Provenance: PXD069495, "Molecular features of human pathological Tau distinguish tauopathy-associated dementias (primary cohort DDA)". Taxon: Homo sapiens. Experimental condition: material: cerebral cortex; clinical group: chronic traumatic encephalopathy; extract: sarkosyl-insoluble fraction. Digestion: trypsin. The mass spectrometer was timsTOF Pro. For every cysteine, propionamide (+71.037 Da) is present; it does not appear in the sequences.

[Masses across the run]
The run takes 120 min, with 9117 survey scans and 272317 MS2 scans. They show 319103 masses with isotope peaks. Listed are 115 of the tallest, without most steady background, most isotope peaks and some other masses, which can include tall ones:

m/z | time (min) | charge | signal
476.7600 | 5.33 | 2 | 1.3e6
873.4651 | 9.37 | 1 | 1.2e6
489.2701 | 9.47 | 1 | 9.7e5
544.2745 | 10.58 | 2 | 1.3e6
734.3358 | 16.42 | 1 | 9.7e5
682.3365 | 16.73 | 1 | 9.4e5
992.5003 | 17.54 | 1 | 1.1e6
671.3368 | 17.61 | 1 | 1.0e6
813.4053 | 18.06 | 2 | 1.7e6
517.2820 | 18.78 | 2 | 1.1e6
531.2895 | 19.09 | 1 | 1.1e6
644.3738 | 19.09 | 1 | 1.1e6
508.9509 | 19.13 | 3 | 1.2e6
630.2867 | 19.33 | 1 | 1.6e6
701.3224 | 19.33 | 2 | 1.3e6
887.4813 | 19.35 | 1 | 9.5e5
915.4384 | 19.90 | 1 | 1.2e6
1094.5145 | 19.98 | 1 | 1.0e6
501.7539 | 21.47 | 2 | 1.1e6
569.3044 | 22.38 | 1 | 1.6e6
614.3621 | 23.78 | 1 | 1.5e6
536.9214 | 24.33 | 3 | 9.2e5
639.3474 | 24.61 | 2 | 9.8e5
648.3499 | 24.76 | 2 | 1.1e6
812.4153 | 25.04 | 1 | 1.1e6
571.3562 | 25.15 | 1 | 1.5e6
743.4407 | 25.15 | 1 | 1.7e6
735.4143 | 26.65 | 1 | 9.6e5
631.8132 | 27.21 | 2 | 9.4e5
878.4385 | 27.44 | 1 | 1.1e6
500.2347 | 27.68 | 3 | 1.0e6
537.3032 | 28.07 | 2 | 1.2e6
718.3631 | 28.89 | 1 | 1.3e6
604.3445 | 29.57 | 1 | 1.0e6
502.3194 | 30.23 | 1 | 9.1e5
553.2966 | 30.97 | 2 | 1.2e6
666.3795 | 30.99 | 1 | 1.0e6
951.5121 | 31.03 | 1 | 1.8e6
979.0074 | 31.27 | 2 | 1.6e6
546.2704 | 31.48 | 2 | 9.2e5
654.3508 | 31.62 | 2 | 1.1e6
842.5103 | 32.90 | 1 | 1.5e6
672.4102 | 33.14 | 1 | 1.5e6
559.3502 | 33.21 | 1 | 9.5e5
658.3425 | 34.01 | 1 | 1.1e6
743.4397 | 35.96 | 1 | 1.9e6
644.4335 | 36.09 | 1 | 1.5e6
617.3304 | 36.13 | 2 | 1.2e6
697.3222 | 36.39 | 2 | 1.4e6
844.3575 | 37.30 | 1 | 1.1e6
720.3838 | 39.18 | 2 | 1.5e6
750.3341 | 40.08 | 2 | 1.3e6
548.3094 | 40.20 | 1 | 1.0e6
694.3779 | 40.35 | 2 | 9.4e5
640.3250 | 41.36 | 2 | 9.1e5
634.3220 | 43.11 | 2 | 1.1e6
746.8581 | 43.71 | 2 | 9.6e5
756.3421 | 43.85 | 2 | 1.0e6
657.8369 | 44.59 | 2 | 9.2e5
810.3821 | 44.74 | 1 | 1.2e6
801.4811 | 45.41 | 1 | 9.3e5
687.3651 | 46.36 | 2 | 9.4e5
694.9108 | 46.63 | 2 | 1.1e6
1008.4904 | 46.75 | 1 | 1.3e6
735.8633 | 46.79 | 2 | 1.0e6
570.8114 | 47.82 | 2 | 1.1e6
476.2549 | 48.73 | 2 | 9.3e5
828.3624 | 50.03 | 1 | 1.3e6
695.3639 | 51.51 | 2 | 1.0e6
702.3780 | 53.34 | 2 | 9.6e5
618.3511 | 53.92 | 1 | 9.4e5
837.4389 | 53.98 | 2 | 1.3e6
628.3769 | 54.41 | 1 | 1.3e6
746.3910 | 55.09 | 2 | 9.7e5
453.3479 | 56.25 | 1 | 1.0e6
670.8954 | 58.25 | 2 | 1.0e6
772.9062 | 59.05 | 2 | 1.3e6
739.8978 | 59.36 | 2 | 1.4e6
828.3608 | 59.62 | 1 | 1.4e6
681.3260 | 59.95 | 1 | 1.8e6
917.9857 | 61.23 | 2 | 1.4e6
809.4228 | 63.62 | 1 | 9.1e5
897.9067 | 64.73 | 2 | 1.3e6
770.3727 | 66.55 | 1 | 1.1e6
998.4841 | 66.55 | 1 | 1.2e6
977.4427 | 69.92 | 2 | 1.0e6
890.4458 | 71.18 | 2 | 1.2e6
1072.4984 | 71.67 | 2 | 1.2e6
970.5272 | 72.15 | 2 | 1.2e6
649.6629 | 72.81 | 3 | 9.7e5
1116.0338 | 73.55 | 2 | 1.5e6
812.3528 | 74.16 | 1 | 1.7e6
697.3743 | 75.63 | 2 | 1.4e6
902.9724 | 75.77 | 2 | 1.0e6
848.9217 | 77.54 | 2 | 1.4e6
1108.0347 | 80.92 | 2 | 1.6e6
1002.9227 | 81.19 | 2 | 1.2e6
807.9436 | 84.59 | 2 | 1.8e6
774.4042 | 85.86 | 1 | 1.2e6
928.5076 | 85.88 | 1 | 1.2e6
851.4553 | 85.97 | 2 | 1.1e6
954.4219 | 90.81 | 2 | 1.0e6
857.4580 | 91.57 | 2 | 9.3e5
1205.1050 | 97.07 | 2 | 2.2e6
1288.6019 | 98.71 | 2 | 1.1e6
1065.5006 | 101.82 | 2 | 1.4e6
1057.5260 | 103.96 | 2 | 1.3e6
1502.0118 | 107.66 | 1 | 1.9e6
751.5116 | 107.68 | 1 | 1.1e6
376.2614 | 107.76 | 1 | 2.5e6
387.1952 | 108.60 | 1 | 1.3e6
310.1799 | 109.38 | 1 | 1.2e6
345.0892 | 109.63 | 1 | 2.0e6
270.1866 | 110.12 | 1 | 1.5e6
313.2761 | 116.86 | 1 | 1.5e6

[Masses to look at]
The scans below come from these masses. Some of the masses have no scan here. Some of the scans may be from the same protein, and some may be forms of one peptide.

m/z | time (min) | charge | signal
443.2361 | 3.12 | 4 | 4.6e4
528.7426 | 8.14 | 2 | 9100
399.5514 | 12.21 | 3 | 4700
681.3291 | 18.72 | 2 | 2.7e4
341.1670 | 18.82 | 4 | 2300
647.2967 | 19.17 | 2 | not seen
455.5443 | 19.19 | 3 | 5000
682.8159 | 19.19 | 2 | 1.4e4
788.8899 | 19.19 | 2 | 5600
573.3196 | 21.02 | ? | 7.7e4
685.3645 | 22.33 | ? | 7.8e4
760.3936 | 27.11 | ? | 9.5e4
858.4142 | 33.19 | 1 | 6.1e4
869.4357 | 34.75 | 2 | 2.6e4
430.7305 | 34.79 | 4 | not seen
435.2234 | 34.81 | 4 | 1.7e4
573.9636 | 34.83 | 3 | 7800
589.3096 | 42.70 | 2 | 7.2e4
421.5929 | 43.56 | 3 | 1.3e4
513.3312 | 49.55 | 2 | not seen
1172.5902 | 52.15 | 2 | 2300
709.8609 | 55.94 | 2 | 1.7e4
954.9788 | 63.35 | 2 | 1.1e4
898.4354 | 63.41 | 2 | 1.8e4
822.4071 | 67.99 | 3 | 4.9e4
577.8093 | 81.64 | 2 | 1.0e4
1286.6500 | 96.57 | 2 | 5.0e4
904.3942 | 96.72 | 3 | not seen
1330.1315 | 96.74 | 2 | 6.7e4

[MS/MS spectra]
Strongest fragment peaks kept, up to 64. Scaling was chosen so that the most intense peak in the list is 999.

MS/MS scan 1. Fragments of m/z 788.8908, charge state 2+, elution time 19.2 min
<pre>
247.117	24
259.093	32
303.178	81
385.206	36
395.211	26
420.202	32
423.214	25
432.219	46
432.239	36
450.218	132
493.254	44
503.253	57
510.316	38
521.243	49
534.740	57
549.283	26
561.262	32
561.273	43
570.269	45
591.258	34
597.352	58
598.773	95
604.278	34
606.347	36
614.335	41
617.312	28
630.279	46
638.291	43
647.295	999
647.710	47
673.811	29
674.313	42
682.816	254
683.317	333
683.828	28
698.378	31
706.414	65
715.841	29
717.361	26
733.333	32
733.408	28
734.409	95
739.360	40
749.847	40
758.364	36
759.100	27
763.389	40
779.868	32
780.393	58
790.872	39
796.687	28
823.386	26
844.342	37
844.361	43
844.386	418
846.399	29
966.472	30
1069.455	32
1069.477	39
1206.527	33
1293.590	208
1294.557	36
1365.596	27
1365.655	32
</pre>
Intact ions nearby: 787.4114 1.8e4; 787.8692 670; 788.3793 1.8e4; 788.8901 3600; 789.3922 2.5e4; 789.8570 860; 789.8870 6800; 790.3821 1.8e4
Explained peaks:
y3 +GAR	303.178
y4 +E	432.219
y5 +E	561.262
y8 +PGE	844.386
y10^2+ +SH	534.740
y11^2+ +A	570.269
y12^2+ +G	598.773
y13 +P	1293.590
y13^2+	647.295
y14^2+ +A	682.816
y15^2+ +L	739.360
b8	733.408
y13-18^2+	638.291
y14-18^2+	673.811
y14-17^2+	674.313
prec-17^2+	780.393
internal-EE	259.093
y14^2+ M+1	683.317
ID: VLAPGASHPGEEEGAR (secure, 99%)
Protein: Rab11 family-interacting protein 5 (RAB11FIP5, Q9BXF6)

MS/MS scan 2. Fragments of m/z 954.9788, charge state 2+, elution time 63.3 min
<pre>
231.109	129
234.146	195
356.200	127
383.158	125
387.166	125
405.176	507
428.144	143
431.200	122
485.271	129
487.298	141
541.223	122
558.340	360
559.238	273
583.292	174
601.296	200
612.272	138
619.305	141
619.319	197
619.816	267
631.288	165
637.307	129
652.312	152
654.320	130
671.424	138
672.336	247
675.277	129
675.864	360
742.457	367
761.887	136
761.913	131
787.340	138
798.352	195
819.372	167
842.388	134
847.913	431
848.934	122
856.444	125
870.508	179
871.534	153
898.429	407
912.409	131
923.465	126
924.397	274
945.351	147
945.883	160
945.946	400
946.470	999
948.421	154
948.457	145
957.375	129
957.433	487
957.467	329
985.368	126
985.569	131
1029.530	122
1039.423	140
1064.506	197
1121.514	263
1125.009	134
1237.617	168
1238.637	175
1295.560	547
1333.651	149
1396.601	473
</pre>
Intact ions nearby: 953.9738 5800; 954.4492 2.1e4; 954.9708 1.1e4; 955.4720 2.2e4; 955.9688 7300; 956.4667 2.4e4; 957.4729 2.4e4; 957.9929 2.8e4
Explained peaks:
y4	487.298
y5 +A	558.340
y6 +L	671.424
y7 +A	742.457
y8 +Q	870.508
y11 +DHD	1237.617
y11^2+	619.319
y12^2+ +I	675.864
y14^2+ +GD	761.887
y16^2+ +GD	847.913
y17^2+ +T	898.429
b6	559.238
b8 +ID	787.340
b9 +H	924.397
b10 +D	1039.423
b6-18	541.223
b7-18	654.320
prec-17^2+	946.470
y11^2+ M+1	619.816
ID: ITGDGDIDHDQALAQAIR (secure, 99%)
Protein: Band 4.1-like protein 2 (EPB41L2, O43491)

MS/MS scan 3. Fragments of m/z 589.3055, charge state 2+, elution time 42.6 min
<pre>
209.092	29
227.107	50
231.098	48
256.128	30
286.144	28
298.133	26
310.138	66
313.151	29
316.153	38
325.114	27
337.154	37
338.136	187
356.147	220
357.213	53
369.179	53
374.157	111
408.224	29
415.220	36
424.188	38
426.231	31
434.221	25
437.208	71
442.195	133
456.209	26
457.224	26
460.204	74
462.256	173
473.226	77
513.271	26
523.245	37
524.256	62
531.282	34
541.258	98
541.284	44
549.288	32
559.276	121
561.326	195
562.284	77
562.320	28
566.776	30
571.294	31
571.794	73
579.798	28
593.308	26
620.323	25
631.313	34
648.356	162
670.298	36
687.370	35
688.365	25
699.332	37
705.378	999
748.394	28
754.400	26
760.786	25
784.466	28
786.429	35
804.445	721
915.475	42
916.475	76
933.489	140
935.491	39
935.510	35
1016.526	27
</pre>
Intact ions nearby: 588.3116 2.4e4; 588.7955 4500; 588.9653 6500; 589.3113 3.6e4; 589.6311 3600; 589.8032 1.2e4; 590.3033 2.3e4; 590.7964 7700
Explained peaks:
y4	462.256
y5 +V	561.326
y6 +S	648.356
y7 +G	705.378
y8 +V	804.445
y9 +E	933.489
b3 +[Acetyl]-TTE	374.157
b4 +V	473.226
y3-18	357.213
y7-18	687.370
y8-18	786.429
y9-18	915.475
y10-18	1016.526
b3-18	356.147
internal-TE	231.098
internal-VSE	316.153
internal-VSEV	415.220
ID: [Acetyl]-TTEVGSVSEVK (secure, 99%)
Protein: Band 4.1-like protein 2 (EPB41L2, O43491)

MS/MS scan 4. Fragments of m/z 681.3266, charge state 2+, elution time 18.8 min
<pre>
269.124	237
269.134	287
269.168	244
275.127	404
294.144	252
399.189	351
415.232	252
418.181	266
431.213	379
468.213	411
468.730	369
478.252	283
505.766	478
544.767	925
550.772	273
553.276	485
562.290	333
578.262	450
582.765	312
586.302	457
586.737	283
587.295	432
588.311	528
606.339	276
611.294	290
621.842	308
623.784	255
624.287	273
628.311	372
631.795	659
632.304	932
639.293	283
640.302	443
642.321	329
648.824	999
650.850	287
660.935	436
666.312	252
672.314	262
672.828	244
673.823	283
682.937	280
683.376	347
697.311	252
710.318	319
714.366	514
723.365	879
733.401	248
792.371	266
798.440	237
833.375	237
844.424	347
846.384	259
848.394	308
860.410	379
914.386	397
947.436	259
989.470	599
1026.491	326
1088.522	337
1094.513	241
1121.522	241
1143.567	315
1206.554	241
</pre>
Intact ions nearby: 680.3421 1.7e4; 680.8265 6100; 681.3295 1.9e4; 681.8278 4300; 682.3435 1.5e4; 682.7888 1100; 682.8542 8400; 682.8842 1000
Explained peaks:
y4	586.302
y5 +H	723.365
y6 +H	860.410
y7 +E	989.470
y8 +V	1088.522
y8^2+	544.767
y9^2+ +C	631.795
b5	639.293
prec-18^2+	672.314
ID: VCVEHHTFYR (secure, 99%)
Protein: Band 4.1-like protein 2 (EPB41L2, O43491)

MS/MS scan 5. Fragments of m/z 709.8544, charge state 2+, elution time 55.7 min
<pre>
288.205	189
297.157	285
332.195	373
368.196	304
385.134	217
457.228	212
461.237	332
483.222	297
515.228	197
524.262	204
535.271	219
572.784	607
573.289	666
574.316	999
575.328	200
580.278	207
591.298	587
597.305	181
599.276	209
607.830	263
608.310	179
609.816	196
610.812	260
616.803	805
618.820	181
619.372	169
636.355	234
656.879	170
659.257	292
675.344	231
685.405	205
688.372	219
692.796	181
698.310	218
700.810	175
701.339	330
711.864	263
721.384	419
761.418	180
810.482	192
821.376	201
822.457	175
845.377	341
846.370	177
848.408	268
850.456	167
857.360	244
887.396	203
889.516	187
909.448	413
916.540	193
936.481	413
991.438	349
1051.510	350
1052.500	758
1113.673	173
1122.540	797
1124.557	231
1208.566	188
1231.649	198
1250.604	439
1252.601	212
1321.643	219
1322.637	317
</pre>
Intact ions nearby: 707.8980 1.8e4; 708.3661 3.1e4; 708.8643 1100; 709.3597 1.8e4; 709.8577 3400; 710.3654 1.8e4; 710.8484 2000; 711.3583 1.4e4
Explained peaks:
y3 +NAK	332.195
y4 +E	461.237
y5 +L	574.316
y6 +F	721.384
y8 +SQ	936.481
y9 +D	1051.510
y10 +A	1122.540
y11 +Q	1250.604
y12 +A	1321.643
b3 +PAQ	297.157
b4 +A	368.196
b5 +D	483.222
b7 +SQ	698.310
b8 +F	845.377
y11-18^2+	616.803
prec-17^2+	701.339
y12 M+1	1322.637
ID: PAQADSQFLENAK (secure, 99%)
Protein: Band 4.1-like protein 2 (EPB41L2, O43491)

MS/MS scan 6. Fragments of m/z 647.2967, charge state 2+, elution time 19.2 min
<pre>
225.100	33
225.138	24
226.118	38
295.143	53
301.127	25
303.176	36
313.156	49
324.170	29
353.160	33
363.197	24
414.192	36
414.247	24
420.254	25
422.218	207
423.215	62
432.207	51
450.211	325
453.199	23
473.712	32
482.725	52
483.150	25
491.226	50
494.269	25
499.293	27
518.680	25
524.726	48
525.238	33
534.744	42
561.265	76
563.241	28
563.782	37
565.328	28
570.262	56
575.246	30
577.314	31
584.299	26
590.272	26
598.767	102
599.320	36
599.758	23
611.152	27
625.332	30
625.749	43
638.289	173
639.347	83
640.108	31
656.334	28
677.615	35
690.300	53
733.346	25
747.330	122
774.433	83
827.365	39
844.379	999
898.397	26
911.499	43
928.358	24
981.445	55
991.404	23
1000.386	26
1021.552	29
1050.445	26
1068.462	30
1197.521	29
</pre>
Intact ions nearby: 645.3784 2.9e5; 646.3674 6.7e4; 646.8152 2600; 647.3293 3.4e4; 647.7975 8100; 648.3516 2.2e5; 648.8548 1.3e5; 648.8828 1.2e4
Relative to scan 1, this peptide measures about 283.19 Da lighter. Shared peaks include that scan's y3, y5, y8, y10^2+, y11^2+ and y12^2+. Shifted by that mass: scan 1's b8 to 450.211 (b5 here).
Explained peaks:
y3 +GAR	303.176
y5 +EE	561.265
y6 +E	690.300
y7 +G	747.330
y8 +P	844.379
y9 +H	981.445
y9^2+	491.226
y10 +S	1068.462
y10^2+	534.744
y11^2+ +A	570.262
y12^2+ +G	598.767
b3 +PGA	226.118
b4 +S	313.156
b5 +H	450.211
b10	991.404
b11^2+ +G	524.726
y8-17	827.365
y10-18	1050.445
b4-18	295.143
b5-18	432.207
a5	422.218
prec-18^2+	638.289
internal-SH	225.100
internal-GASH	353.160
ID: PGASHPGEEEGAR (secure, 99%)
Protein: Rab11 family-interacting protein 5 (RAB11FIP5, Q9BXF6)

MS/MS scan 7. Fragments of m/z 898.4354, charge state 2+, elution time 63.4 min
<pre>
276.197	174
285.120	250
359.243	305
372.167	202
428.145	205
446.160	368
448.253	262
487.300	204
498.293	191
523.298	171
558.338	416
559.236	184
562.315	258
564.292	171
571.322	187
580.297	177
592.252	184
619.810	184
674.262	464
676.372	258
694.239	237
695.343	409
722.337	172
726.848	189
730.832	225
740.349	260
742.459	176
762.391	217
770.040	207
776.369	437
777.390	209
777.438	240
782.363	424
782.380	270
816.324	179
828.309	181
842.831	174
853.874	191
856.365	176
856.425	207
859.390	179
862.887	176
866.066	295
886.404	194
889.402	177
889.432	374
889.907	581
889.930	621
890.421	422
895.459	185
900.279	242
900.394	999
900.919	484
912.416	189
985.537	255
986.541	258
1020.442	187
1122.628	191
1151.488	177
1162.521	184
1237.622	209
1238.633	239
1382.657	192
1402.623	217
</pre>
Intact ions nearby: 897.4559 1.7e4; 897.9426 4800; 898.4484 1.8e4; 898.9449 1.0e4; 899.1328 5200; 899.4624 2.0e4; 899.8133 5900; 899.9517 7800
Against scan 2, the neutral mass is about 113.09 Da lighter. The peaks in common include scan 2's y4, y5, y7 and y11. Shifted by that mass: scan 2's b6 to 446.160 (b5 here), b8 to 674.262 (b7 here).
Explained peaks:
y3 +AIR	359.243
y4 +Q	487.300
y5 +A	558.338
y7 +AL	742.459
y9 +DQ	985.537
y11 +DH	1237.622
b5	446.160
b6 +I	559.236
b7 +D	674.262
b5-18	428.145
prec-18^2+	889.432
prec-17^2+	889.907
prec-18^2+ M+1	889.930
y9 M+1	986.541
y11 M+1	1238.633
ID: TGDGDIDHDQALAQAIR (secure, 99%)
Protein: Band 4.1-like protein 2 (EPB41L2, O43491)

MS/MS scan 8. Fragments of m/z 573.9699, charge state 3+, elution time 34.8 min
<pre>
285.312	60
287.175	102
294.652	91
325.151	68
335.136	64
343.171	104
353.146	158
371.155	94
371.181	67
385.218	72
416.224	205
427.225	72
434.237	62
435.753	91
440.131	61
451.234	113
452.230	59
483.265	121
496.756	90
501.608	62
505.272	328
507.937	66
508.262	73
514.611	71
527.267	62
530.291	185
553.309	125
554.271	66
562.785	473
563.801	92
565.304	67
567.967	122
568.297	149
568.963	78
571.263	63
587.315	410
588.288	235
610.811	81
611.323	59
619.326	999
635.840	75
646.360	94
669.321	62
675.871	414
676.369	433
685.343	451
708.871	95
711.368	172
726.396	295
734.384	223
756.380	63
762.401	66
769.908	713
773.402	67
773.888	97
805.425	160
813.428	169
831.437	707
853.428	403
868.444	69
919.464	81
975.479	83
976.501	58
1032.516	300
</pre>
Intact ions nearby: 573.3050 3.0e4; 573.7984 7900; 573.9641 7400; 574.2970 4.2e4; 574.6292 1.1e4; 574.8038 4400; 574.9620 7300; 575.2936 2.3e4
Explained peaks: nothing assigned
ID: none found

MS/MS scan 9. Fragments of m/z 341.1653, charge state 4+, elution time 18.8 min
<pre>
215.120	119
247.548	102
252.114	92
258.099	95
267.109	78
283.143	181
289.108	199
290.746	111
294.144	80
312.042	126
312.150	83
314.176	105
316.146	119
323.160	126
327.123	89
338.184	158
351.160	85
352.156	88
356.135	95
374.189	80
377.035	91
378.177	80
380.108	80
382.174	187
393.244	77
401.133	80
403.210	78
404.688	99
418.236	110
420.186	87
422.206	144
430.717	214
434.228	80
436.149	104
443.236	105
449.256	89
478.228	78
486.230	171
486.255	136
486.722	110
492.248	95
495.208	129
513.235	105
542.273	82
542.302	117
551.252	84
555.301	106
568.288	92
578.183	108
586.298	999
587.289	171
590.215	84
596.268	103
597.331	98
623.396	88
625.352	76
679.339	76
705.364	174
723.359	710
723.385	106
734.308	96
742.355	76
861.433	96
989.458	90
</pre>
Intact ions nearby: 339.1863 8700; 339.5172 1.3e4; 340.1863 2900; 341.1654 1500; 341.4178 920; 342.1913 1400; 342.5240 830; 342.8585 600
The same neutral mass as scan 4, in a different charge state and at about the same time. Shared peaks include that scan's y4, y5 and y7.
Explained peaks:
y2 +YR	338.184
y4 +TF	586.298
y5 +H	723.359
y6^2+ +H	430.717
y7 +E	989.458
y4-18	568.288
y6-17^2+	422.206
y7-18^2+	486.230
y7-17^2+	486.722
ID: VCVEHHTFYR (secure, 99%)
Protein: Band 4.1-like protein 2 (EPB41L2, O43491)

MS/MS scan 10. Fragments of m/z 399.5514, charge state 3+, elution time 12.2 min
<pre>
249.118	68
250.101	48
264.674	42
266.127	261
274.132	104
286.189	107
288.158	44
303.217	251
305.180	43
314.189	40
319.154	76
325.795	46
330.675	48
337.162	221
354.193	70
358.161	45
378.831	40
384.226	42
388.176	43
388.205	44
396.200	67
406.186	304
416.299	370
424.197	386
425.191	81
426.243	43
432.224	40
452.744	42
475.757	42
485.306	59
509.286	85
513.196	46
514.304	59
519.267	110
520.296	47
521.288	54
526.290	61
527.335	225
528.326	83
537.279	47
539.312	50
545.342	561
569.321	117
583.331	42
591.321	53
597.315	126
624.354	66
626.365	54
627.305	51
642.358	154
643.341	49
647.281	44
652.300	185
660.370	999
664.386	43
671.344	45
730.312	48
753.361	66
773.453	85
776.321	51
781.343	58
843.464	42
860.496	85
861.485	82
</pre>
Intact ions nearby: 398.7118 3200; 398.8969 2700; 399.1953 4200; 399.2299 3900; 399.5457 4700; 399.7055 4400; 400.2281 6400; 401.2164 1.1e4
Explained peaks:
y2 +KR	303.217
y3 +L	416.299
y4 +E	545.342
y5 +S[Formyl]	660.370
y6 +I	773.453
y7 +S	860.496
b2 +HQ	266.127
b3 +A	337.162
b4 +S	424.197
b5 +I	537.279
b6 +S[Formyl]	652.300
b7 +E	781.343
y2-17	286.189
y4-18	527.335
y5-18	642.358
y5-17	643.341
y7-17	843.464
y9-18^2+	521.288
b3-18	319.154
b4-18	406.186
b5-18	519.267
a4	396.200
a5	509.286
internal-IS[Formyl]E	358.161
ID: HQASIS[Formyl]ELKR (probable, 90%)
Protein: Band 4.1-like protein 2 (EPB41L2, O43491)

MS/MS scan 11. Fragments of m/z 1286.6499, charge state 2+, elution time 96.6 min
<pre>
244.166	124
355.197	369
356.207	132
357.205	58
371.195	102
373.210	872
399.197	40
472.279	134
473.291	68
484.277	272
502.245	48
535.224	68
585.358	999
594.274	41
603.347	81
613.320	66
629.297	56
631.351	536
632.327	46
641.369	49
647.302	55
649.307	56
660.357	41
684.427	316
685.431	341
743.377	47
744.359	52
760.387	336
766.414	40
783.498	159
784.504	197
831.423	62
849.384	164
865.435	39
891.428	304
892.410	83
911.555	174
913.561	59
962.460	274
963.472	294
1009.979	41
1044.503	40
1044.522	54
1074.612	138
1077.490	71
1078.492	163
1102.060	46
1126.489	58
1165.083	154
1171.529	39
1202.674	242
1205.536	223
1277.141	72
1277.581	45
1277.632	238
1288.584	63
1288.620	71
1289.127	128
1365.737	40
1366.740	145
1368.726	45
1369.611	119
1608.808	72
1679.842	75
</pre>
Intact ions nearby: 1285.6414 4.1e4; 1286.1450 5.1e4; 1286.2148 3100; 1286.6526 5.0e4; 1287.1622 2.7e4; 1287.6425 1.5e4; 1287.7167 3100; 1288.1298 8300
Explained peaks:
y2 +PK	244.166
y3 +E	373.210
y4 +E	502.245
y8	962.460
b23^2+	1165.083
y3-18	355.197
prec-18^2+	1277.632
y8 M+1	963.472
ID: [Acetyl]-SATVVDAVNAAPLSGSKEMSLEEPK (uncertain, 55%)
Protein: Pre-mRNA-splicing factor SLU7 (SLU7, O95391), if the peptide is right
Likely interfering peptide: LEQLFEMADQYQYQVVLVEPK, charge 2, m/z 1285.64; its peaks: b3 371.195, y4 472.279, b4 484.277, b5 631.351, b6 760.387, y7 783.498, b7 891.428, y8 911.555, b9 1077.490

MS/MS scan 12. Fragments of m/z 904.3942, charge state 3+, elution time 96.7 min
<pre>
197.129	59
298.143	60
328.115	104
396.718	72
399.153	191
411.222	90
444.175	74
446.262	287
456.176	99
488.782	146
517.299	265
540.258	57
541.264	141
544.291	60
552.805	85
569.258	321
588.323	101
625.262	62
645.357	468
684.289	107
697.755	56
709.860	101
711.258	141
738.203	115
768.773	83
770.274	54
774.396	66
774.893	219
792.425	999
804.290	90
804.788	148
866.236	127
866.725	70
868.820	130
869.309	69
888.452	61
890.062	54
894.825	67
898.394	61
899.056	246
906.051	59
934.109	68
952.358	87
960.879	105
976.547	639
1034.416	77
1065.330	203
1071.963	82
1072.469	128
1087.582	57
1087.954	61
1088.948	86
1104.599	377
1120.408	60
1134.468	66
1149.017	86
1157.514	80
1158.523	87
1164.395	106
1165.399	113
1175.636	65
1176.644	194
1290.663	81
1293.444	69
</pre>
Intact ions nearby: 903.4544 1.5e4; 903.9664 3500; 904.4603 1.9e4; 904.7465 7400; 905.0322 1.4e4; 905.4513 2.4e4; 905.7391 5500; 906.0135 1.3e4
Explained peaks:
y4	446.262
y5 +A	517.299
y6 +Q	645.357
y7 +F	792.425
y7^2+	396.718
y9 +AL	976.547
y9^2+	488.782
y10 +Q	1104.599
y10^2+	552.805
y11 +A	1175.636
y11^2+	588.323
y12 +D	1290.663
y13^2+ +Q	709.860
y14^2+ +E	774.396
y19^2+	1071.963
b3 +DPD	328.115
b4 +A	399.153
b5 +G	456.176
b6 +I	569.258
b7 +D	684.289
b8 +E[Cation:Fe]	866.236
b10 +AQ	1065.330
b11 +V	1164.395
b12 +E	1293.444
y10-17	1087.582
y10-17^2+	544.291
a6	541.264
prec-18^3+	898.394
internal-EQDA	444.175
y19^2+ M+1	1072.469
b11 M+1	1165.399
ID: DPDAGIDEAQVEQDAQALFQAGELK with an iron(III) ion in place of three protons (+52.911 Da) (unlocalised) (probable, 90%)
Protein: Annexin A5 (ANXA5, P08758)

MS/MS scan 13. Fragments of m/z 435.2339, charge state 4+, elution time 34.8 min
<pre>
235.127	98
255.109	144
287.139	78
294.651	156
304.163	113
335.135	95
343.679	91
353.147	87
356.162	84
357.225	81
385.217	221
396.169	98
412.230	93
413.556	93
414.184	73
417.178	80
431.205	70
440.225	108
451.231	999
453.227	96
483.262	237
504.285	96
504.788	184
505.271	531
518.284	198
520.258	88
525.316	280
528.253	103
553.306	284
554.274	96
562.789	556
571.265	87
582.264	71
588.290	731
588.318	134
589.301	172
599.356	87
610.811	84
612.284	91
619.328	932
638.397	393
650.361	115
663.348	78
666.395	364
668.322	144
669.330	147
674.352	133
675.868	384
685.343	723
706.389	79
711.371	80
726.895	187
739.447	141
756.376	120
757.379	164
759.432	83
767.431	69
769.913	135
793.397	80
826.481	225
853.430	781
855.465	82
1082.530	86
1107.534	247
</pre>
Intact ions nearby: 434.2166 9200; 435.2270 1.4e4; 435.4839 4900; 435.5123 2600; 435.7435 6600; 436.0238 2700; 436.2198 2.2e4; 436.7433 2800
Explained peaks:
y2 +ER	304.163
y3 +F	451.231
y4 +H	588.290
y4^2+	294.651
y5 +P	685.343
y6 +A	756.376
y7 +P	853.430
y8^2+ +R	505.271
y9^2+ +D	562.789
y10^2+ +I	619.328
y11^2+ +L	675.868
y13^2+ +ST	769.913
b3 +QAS	287.139
y4-17	571.265
y5-17	668.322
y9-17	1107.534
y9-17^2+	554.274
y10-17^2+	610.811
b5-18	483.262
b7-18	711.371
b10-18^2+	518.284
internal-DRPA	440.225
internal-APHF	453.227
ID: QASTLIDRPAPHFER (secure, 99%)
Protein: Band 4.1-like protein 2 (EPB41L2, O43491)

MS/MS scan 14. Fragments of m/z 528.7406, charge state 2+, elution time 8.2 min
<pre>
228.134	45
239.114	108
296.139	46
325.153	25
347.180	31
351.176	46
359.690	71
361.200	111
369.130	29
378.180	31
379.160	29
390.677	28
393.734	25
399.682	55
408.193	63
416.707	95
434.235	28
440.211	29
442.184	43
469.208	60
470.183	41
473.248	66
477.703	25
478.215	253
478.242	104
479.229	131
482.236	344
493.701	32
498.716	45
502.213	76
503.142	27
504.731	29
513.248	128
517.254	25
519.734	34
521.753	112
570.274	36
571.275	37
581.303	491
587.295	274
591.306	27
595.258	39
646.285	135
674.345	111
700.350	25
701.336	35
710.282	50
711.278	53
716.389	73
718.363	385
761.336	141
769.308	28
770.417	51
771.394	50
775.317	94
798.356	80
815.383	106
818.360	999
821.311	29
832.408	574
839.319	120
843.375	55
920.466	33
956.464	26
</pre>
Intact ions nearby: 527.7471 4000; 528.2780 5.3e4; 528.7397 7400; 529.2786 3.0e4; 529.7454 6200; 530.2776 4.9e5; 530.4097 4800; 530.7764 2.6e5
Explained peaks:
y2 +WR	361.200
y4 +PE	587.295
y5 +C	761.336
y6 +G	818.360
y7^2+ +H	478.215
b2 +TH	239.114
b3 +G	296.139
b4 +C	470.183
y4-17	570.274
y7-18^2+	469.208
a4	442.184
prec-18^2+	519.734
ID: THGCPEWR (secure, 99%)
Protein: Rab11 family-interacting protein 5 (RAB11FIP5, Q9BXF6)

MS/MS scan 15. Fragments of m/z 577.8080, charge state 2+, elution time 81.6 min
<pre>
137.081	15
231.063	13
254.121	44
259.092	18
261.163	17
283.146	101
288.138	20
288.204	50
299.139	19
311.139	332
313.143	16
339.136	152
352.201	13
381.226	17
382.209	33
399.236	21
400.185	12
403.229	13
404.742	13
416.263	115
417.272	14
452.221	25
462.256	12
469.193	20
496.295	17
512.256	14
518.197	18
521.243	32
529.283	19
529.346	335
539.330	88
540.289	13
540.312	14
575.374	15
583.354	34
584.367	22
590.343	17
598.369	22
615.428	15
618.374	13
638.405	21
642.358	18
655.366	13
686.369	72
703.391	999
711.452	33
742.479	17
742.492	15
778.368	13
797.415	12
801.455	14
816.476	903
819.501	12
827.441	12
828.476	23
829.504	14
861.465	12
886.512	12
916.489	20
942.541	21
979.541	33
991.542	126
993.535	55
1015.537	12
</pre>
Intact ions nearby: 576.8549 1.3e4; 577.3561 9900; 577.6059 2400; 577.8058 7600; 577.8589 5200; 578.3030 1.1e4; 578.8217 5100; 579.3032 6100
Explained peaks:
y2 +LR	288.204
y3 +Q	416.263
y4 +L	529.346
y5 +C	703.391
y5^2+	352.201
y6 +L	816.476
b2 +[Formyl]-YF	339.136
b3 +L	452.221
y3-17	399.236
y5-17	686.369
a2	311.139
internal-FL	261.163
internal-LC	288.138
internal-LCLQ	529.283
ID: [Formyl]-YFLCLQLR (outside chance, 30%)
Protein: Band 4.1-like protein 2 (EPB41L2, O43491), if the peptide is right

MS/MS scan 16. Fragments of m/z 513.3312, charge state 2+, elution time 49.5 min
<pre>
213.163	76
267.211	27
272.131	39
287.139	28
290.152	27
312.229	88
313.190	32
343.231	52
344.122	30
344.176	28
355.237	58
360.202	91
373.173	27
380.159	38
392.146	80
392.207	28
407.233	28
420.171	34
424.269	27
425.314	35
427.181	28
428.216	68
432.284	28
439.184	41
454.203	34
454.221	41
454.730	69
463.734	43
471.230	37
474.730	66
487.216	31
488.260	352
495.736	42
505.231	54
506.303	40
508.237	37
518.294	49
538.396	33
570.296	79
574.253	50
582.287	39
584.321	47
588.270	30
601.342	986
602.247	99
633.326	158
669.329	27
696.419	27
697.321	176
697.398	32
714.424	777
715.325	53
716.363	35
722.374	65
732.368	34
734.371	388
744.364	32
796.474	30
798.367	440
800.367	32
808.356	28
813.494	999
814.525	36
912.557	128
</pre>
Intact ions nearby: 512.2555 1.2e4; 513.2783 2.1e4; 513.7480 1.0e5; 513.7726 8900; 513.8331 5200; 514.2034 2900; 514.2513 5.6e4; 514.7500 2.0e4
Explained peaks:
y3 +ANR	360.202
y4 +Q	488.260
y5 +L	601.342
y6 +L	714.424
y7 +V	813.494
y8 +V	912.557
b2 +LV	213.163
b3 +V	312.229
b4 +L	425.314
b5 +L	538.396
y2-17	272.131
y4-17	471.230
y5-17	584.321
y6-17	697.398
y7-17	796.474
internal-LQA	313.190
internal-LLQ	355.237
ID: LVVLLQANR (secure, 99%)
Protein: Annexin A5 (ANXA5, P08758)

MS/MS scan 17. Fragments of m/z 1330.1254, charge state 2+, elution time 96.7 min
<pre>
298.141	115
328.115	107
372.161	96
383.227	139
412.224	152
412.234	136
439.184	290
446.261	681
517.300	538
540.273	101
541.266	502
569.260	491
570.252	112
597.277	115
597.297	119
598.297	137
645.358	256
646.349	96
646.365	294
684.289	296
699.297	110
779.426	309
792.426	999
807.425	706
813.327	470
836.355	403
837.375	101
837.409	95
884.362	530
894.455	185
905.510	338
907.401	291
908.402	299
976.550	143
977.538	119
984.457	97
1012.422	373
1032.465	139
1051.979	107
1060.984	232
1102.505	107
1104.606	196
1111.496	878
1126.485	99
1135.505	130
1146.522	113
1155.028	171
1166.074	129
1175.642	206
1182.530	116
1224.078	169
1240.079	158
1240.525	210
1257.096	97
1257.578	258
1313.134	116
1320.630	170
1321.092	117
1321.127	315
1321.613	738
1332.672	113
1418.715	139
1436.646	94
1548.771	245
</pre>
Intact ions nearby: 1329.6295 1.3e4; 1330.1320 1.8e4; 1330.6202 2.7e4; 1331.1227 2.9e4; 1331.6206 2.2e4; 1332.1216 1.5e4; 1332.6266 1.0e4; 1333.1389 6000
Explained peaks:
y4	446.261
y5 +A	517.300
y6 +Q	645.358
y7 +F	792.426
y8 +L	905.510
y9 +A	976.550
y10 +Q	1104.606
y11 +A	1175.642
y13 +QD	1418.715
y22^2+	1166.074
b3 +DPD	328.115
b6 +AGI	569.260
b7 +D	684.289
b8 +E	813.327
b9 +A	884.362
b10 +Q	1012.422
b11 +V	1111.496
b12 +E	1240.525
a6	541.266
prec-18^2+	1320.630
prec-17^2+	1321.127
y6 M+1	646.365
ID: DPDAGIDEAQVEQDAQALFQAGELK with an M+1 precursor (uncertain, 45%); else DPDAGIDEAQVEQ[Deamidated]DAQALFQAGELK (outside chance, 35%)
Protein: Annexin A5 (ANXA5, P08758)

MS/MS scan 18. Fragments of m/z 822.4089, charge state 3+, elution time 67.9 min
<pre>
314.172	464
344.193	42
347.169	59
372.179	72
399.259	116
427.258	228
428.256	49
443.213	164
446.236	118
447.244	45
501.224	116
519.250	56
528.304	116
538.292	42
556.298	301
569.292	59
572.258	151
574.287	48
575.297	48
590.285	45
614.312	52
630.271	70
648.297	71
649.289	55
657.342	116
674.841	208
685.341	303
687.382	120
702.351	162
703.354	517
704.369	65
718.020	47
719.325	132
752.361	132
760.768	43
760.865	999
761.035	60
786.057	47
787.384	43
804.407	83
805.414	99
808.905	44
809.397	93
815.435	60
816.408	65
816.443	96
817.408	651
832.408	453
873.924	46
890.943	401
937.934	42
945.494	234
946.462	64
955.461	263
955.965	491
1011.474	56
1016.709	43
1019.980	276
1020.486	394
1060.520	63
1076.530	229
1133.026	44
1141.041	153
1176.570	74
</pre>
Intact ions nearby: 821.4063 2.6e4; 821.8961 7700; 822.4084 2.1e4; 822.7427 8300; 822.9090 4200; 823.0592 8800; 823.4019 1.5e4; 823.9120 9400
Explained peaks: nothing assigned
ID: no peptide assigned

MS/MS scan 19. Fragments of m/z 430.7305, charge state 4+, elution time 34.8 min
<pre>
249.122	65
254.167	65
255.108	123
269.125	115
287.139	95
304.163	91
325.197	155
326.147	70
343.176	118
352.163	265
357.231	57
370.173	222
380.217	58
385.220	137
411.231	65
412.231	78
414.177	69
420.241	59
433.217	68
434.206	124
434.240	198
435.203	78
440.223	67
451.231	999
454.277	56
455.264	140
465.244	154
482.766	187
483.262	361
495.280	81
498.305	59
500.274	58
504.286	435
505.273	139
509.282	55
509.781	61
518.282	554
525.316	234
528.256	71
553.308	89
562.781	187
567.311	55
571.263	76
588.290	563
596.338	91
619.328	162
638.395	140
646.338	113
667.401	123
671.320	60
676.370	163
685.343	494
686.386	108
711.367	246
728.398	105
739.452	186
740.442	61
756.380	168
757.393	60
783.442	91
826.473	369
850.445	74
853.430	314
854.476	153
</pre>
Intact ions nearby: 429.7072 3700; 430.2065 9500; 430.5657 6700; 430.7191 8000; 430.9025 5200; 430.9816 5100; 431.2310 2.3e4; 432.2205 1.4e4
Relative to scan 13, this peptide measures about 18.01 Da lighter. The peaks in common include scan 13's y3, y4, y5, y6, y7, y8^2+, y9^2+ and y10^2+.
Explained peaks:
y2 +ER	304.163
y3 +F	451.231
y4 +H	588.290
y5 +P	685.343
y5^2+	343.176
y6 +A	756.380
y7 +P	853.430
y8^2+ +R	505.273
y9^2+ +D	562.781
y10^2+ +I	619.328
b3 +QAS	287.139
b4 +T[Dehydrated]	370.173
b5 +L	483.262
b6 +I	596.338
b7 +D	711.367
b8^2+ +R	434.240
b9^2+ +P	482.766
b10^2+ +A	518.282
y3-18	433.217
y3-17	434.206
y4-17	571.263
b3-18	269.125
b4-18	352.163
b5-18	465.244
b8-17	850.445
b10-18^2+	509.282
a5	455.264
internal-RPA	325.197
internal-IDR	385.220
internal-HFE	414.177
internal-DRPA	440.223
internal-LIDR	498.305
b10-18^2+ M+1	509.781
ID: QAST[Dehydrated]LIDRPAPHFER (uncertain, 55%); else QAS[Dehydrated]TLIDRPAPHFER (outside chance, 30%)
Protein: Band 4.1-like protein 2 (EPB41L2, O43491)

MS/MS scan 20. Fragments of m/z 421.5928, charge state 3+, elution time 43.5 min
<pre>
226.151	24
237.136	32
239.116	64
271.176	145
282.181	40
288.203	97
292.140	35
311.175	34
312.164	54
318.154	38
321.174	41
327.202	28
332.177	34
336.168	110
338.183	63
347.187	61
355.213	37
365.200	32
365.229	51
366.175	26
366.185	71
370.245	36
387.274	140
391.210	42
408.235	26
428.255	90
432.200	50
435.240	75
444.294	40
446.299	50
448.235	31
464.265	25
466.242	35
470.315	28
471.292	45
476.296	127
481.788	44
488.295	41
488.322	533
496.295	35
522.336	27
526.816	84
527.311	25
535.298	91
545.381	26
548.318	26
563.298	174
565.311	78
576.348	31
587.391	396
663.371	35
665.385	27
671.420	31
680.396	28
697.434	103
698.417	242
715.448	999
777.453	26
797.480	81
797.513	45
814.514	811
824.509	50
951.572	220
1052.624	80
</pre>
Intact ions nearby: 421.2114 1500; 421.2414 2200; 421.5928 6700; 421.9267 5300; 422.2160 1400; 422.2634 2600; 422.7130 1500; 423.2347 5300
Explained peaks:
y2 +LR	288.203
y3 +V	387.274
y4 +T	488.322
y5 +V	587.391
y6 +Q	715.448
y7 +V	814.514
y8 +H	951.572
y8^2+	476.296
y9 +T	1052.624
y9^2+	526.816
b5	548.318
y2-17	271.176
y3-17	370.245
y4-18	470.315
y4-17	471.292
y6-18	697.434
y6-17	698.417
y7-17	797.480
internal-HV	237.136
internal-TH	239.116
internal-VQV	327.202
internal-PTH	336.168
internal-THV	338.183
internal-HVQV	464.265
internal-THVQ	466.242
internal-PTHVQ	563.298
ID: LPTHVQVTVLR (secure, 99%)
Protein: Rab11 family-interacting protein 5 (RAB11FIP5, Q9BXF6)

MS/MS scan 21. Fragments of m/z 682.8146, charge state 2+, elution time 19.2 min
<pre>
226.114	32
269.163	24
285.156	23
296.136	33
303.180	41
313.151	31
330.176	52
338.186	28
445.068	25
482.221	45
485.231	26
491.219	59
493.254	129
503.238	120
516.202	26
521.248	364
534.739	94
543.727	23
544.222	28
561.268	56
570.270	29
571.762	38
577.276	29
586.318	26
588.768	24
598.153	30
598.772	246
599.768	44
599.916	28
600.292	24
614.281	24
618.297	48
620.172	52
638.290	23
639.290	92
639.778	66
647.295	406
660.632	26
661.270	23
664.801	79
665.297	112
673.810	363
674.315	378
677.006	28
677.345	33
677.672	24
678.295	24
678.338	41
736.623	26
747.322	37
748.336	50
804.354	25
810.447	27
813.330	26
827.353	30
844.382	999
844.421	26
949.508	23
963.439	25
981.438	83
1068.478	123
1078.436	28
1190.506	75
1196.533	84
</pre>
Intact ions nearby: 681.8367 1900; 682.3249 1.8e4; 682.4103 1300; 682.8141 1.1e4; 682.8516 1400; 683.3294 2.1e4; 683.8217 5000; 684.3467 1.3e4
Against scan 6, the neutral mass is about 71.04 Da heavier. The peaks in common include that scan's y5, y7, y8, y9, y9^2+, y10, y10^2+ and y12^2+. Shifted by that mass: scan 6's b5 to 521.248 (b6 here).
Explained peaks:
y3 +GAR	303.180
y5 +EE	561.268
y7 +GE	747.322
y8 +P	844.382
y9 +H	981.438
y9^2+	491.219
y10 +S	1068.478
y10^2+	534.739
y12 +GA	1196.533
y12^2+	598.772
y13^2+ +P	647.295
b3 +APG	226.114
b6 +ASH	521.248
b7 +P	618.297
b9 +GE	804.354
b13	1190.506
y8-17	827.353
y9-18	963.439
y9-18^2+	482.221
y13-18^2+	638.290
b6-18	503.238
b7-18	600.292
a6	493.254
prec-18^2+	673.810
internal-ASH	296.136
internal-PGAS	313.151
prec-18^2+ M+1	674.315
ID: APGASHPGEEEGAR (secure, 99%)
Protein: Rab11 family-interacting protein 5 (RAB11FIP5, Q9BXF6)

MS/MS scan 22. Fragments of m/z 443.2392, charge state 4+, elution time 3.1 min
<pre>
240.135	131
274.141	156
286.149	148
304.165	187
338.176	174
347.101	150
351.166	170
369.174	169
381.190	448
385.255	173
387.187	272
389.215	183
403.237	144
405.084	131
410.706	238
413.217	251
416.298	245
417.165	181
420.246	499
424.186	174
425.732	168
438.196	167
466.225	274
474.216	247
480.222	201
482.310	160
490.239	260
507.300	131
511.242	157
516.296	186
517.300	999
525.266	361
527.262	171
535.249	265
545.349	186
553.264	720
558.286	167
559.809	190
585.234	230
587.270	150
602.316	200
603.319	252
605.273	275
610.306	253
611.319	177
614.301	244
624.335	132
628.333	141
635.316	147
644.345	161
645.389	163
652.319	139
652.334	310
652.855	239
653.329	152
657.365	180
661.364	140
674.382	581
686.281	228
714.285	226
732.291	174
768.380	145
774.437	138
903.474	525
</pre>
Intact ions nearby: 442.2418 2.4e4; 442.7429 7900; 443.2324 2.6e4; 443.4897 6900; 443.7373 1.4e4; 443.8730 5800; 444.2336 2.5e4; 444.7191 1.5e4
Explained peaks:
y4	420.246
y5 +P	517.300
y6 +K	645.389
y7 +E	774.437
y8 +E	903.474
y9^2+ +K	516.296
y10^2+ +S	559.809
y12^2+ +SV	652.855
b3 +[Glu->pyro-Glu]-EEK	369.174
b4 +P	466.225
b5 +S	553.264
b6 +V	652.334
y12-17^2+	644.345
b3-18	351.166
b5-18	535.249
b6-17	635.316
b9-17^2+	490.239
a5	525.266
a6	624.335
internal-SVS	274.141
internal-KEE	387.187
internal-SKEE	474.216
internal-PSVSKE	628.333
ID: [Glu->pyro-Glu]-EEKPSVSKEEKPSVSK (favoured, 65%)
Protein: Band 4.1-like protein 2 (EPB41L2, O43491), if the peptide is right

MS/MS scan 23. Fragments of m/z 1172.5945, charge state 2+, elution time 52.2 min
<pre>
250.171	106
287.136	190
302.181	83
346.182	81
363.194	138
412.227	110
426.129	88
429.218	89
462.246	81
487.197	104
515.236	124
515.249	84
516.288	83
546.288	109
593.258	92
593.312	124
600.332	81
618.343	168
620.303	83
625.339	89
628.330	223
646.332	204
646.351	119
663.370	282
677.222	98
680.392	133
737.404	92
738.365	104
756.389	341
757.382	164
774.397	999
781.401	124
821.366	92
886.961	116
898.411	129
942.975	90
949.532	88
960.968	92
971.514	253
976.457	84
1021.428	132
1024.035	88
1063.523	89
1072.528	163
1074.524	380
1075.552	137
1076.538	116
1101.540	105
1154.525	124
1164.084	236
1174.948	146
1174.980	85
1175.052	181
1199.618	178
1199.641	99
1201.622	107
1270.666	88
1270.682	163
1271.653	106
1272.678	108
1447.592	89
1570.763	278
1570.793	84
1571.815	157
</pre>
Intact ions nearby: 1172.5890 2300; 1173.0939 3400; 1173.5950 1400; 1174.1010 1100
Explained peaks:
y3 +DTK	363.194
y10	1074.524
y15	1570.793
y21^2+	1072.528
b7	646.332
b8 +Q	774.397
b12	1199.618
b13 +A	1270.666
y21-18^2+	1063.523
b6-18	515.249
b7-18	628.330
b8-18	756.389
b8-17	757.382
a7	618.343
prec-17^2+	1164.084
ID: TVTSGSIQPVTQAPQAGQMVDTK (probable, 90%)
Protein: Rab11 family-interacting protein 5 (RAB11FIP5, Q9BXF6)

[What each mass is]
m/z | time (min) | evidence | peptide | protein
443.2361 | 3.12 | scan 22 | [Glu->pyro-Glu]-EEKPSVSKEEKPSVSK (uncertain) | EPB41L2, if the peptide is right
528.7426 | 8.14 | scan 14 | THGCPEWR | RAB11FIP5
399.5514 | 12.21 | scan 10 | HQASIS[Formyl]ELKR | EPB41L2
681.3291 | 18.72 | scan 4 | VCVEHHTFYR | EPB41L2
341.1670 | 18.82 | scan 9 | VCVEHHTFYR | EPB41L2
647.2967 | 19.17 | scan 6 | PGASHPGEEEGAR | RAB11FIP5
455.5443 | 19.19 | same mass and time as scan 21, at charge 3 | APGASHPGEEEGAR | RAB11FIP5
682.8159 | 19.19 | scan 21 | APGASHPGEEEGAR | RAB11FIP5
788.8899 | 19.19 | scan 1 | VLAPGASHPGEEEGAR | RAB11FIP5
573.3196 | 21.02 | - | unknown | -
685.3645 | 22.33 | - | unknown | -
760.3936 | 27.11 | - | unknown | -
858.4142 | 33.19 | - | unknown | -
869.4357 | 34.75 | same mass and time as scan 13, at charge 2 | QASTLIDRPAPHFER | EPB41L2
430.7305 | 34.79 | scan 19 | QAST[Dehydrated]LIDRPAPHFER (site uncertain) | EPB41L2
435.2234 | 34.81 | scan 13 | QASTLIDRPAPHFER | EPB41L2
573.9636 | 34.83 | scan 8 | unknown | -
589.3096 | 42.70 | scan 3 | [Acetyl]-TTEVGSVSEVK | EPB41L2
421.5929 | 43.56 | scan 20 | LPTHVQVTVLR | RAB11FIP5
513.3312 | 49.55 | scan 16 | LVVLLQANR | ANXA5
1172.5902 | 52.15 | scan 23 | TVTSGSIQPVTQAPQAGQMVDTK | RAB11FIP5
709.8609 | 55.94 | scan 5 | PAQADSQFLENAK | EPB41L2
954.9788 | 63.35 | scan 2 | ITGDGDIDHDQALAQAIR | EPB41L2
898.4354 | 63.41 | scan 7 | TGDGDIDHDQALAQAIR | EPB41L2
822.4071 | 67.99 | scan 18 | unknown | -
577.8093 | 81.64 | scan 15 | [Formyl]-YFLCLQLR (only a guess) | EPB41L2, if the peptide is right
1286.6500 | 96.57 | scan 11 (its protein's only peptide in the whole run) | [Acetyl]-SATVVDAVNAAPLSGSKEMSLEEPK (uncertain) | SLU7, if the peptide is right (rests on one peptide)
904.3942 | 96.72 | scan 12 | DPDAGIDEAQVEQDAQALFQAGELK with an iron(III) ion in place of three protons (+52.911 Da) (unlocalised) | ANXA5
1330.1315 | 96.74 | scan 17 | DPDAGIDEAQVEQDAQALFQAGELK with an M+1 precursor (uncertain) | ANXA5

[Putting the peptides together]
- Scans 1, 6, 14, 20, 21 and 23: 6 peptides of Rab11 family-interacting protein 5 (RAB11FIP5, Q9BXF6). These scans cover residues 17-27, 63-70, 412-427 and 561-583 of its 653 residues.
- Scans 2, 3, 4, 5, 7, 9, 10, 13 and 19: 7 peptides of Band 4.1-like protein 2 (EPB41L2, O43491). These scans cover residues 2-12, 387-399, 487-496, 527-541, 644-653 and 960-977 of its 1005 residues. Scans 15 and 22 may belong here too.
- Scans 12, 16 and 17: 2 peptides of Annexin A5 (ANXA5, P08758). These scans cover residues 153-186 of its 320 residues.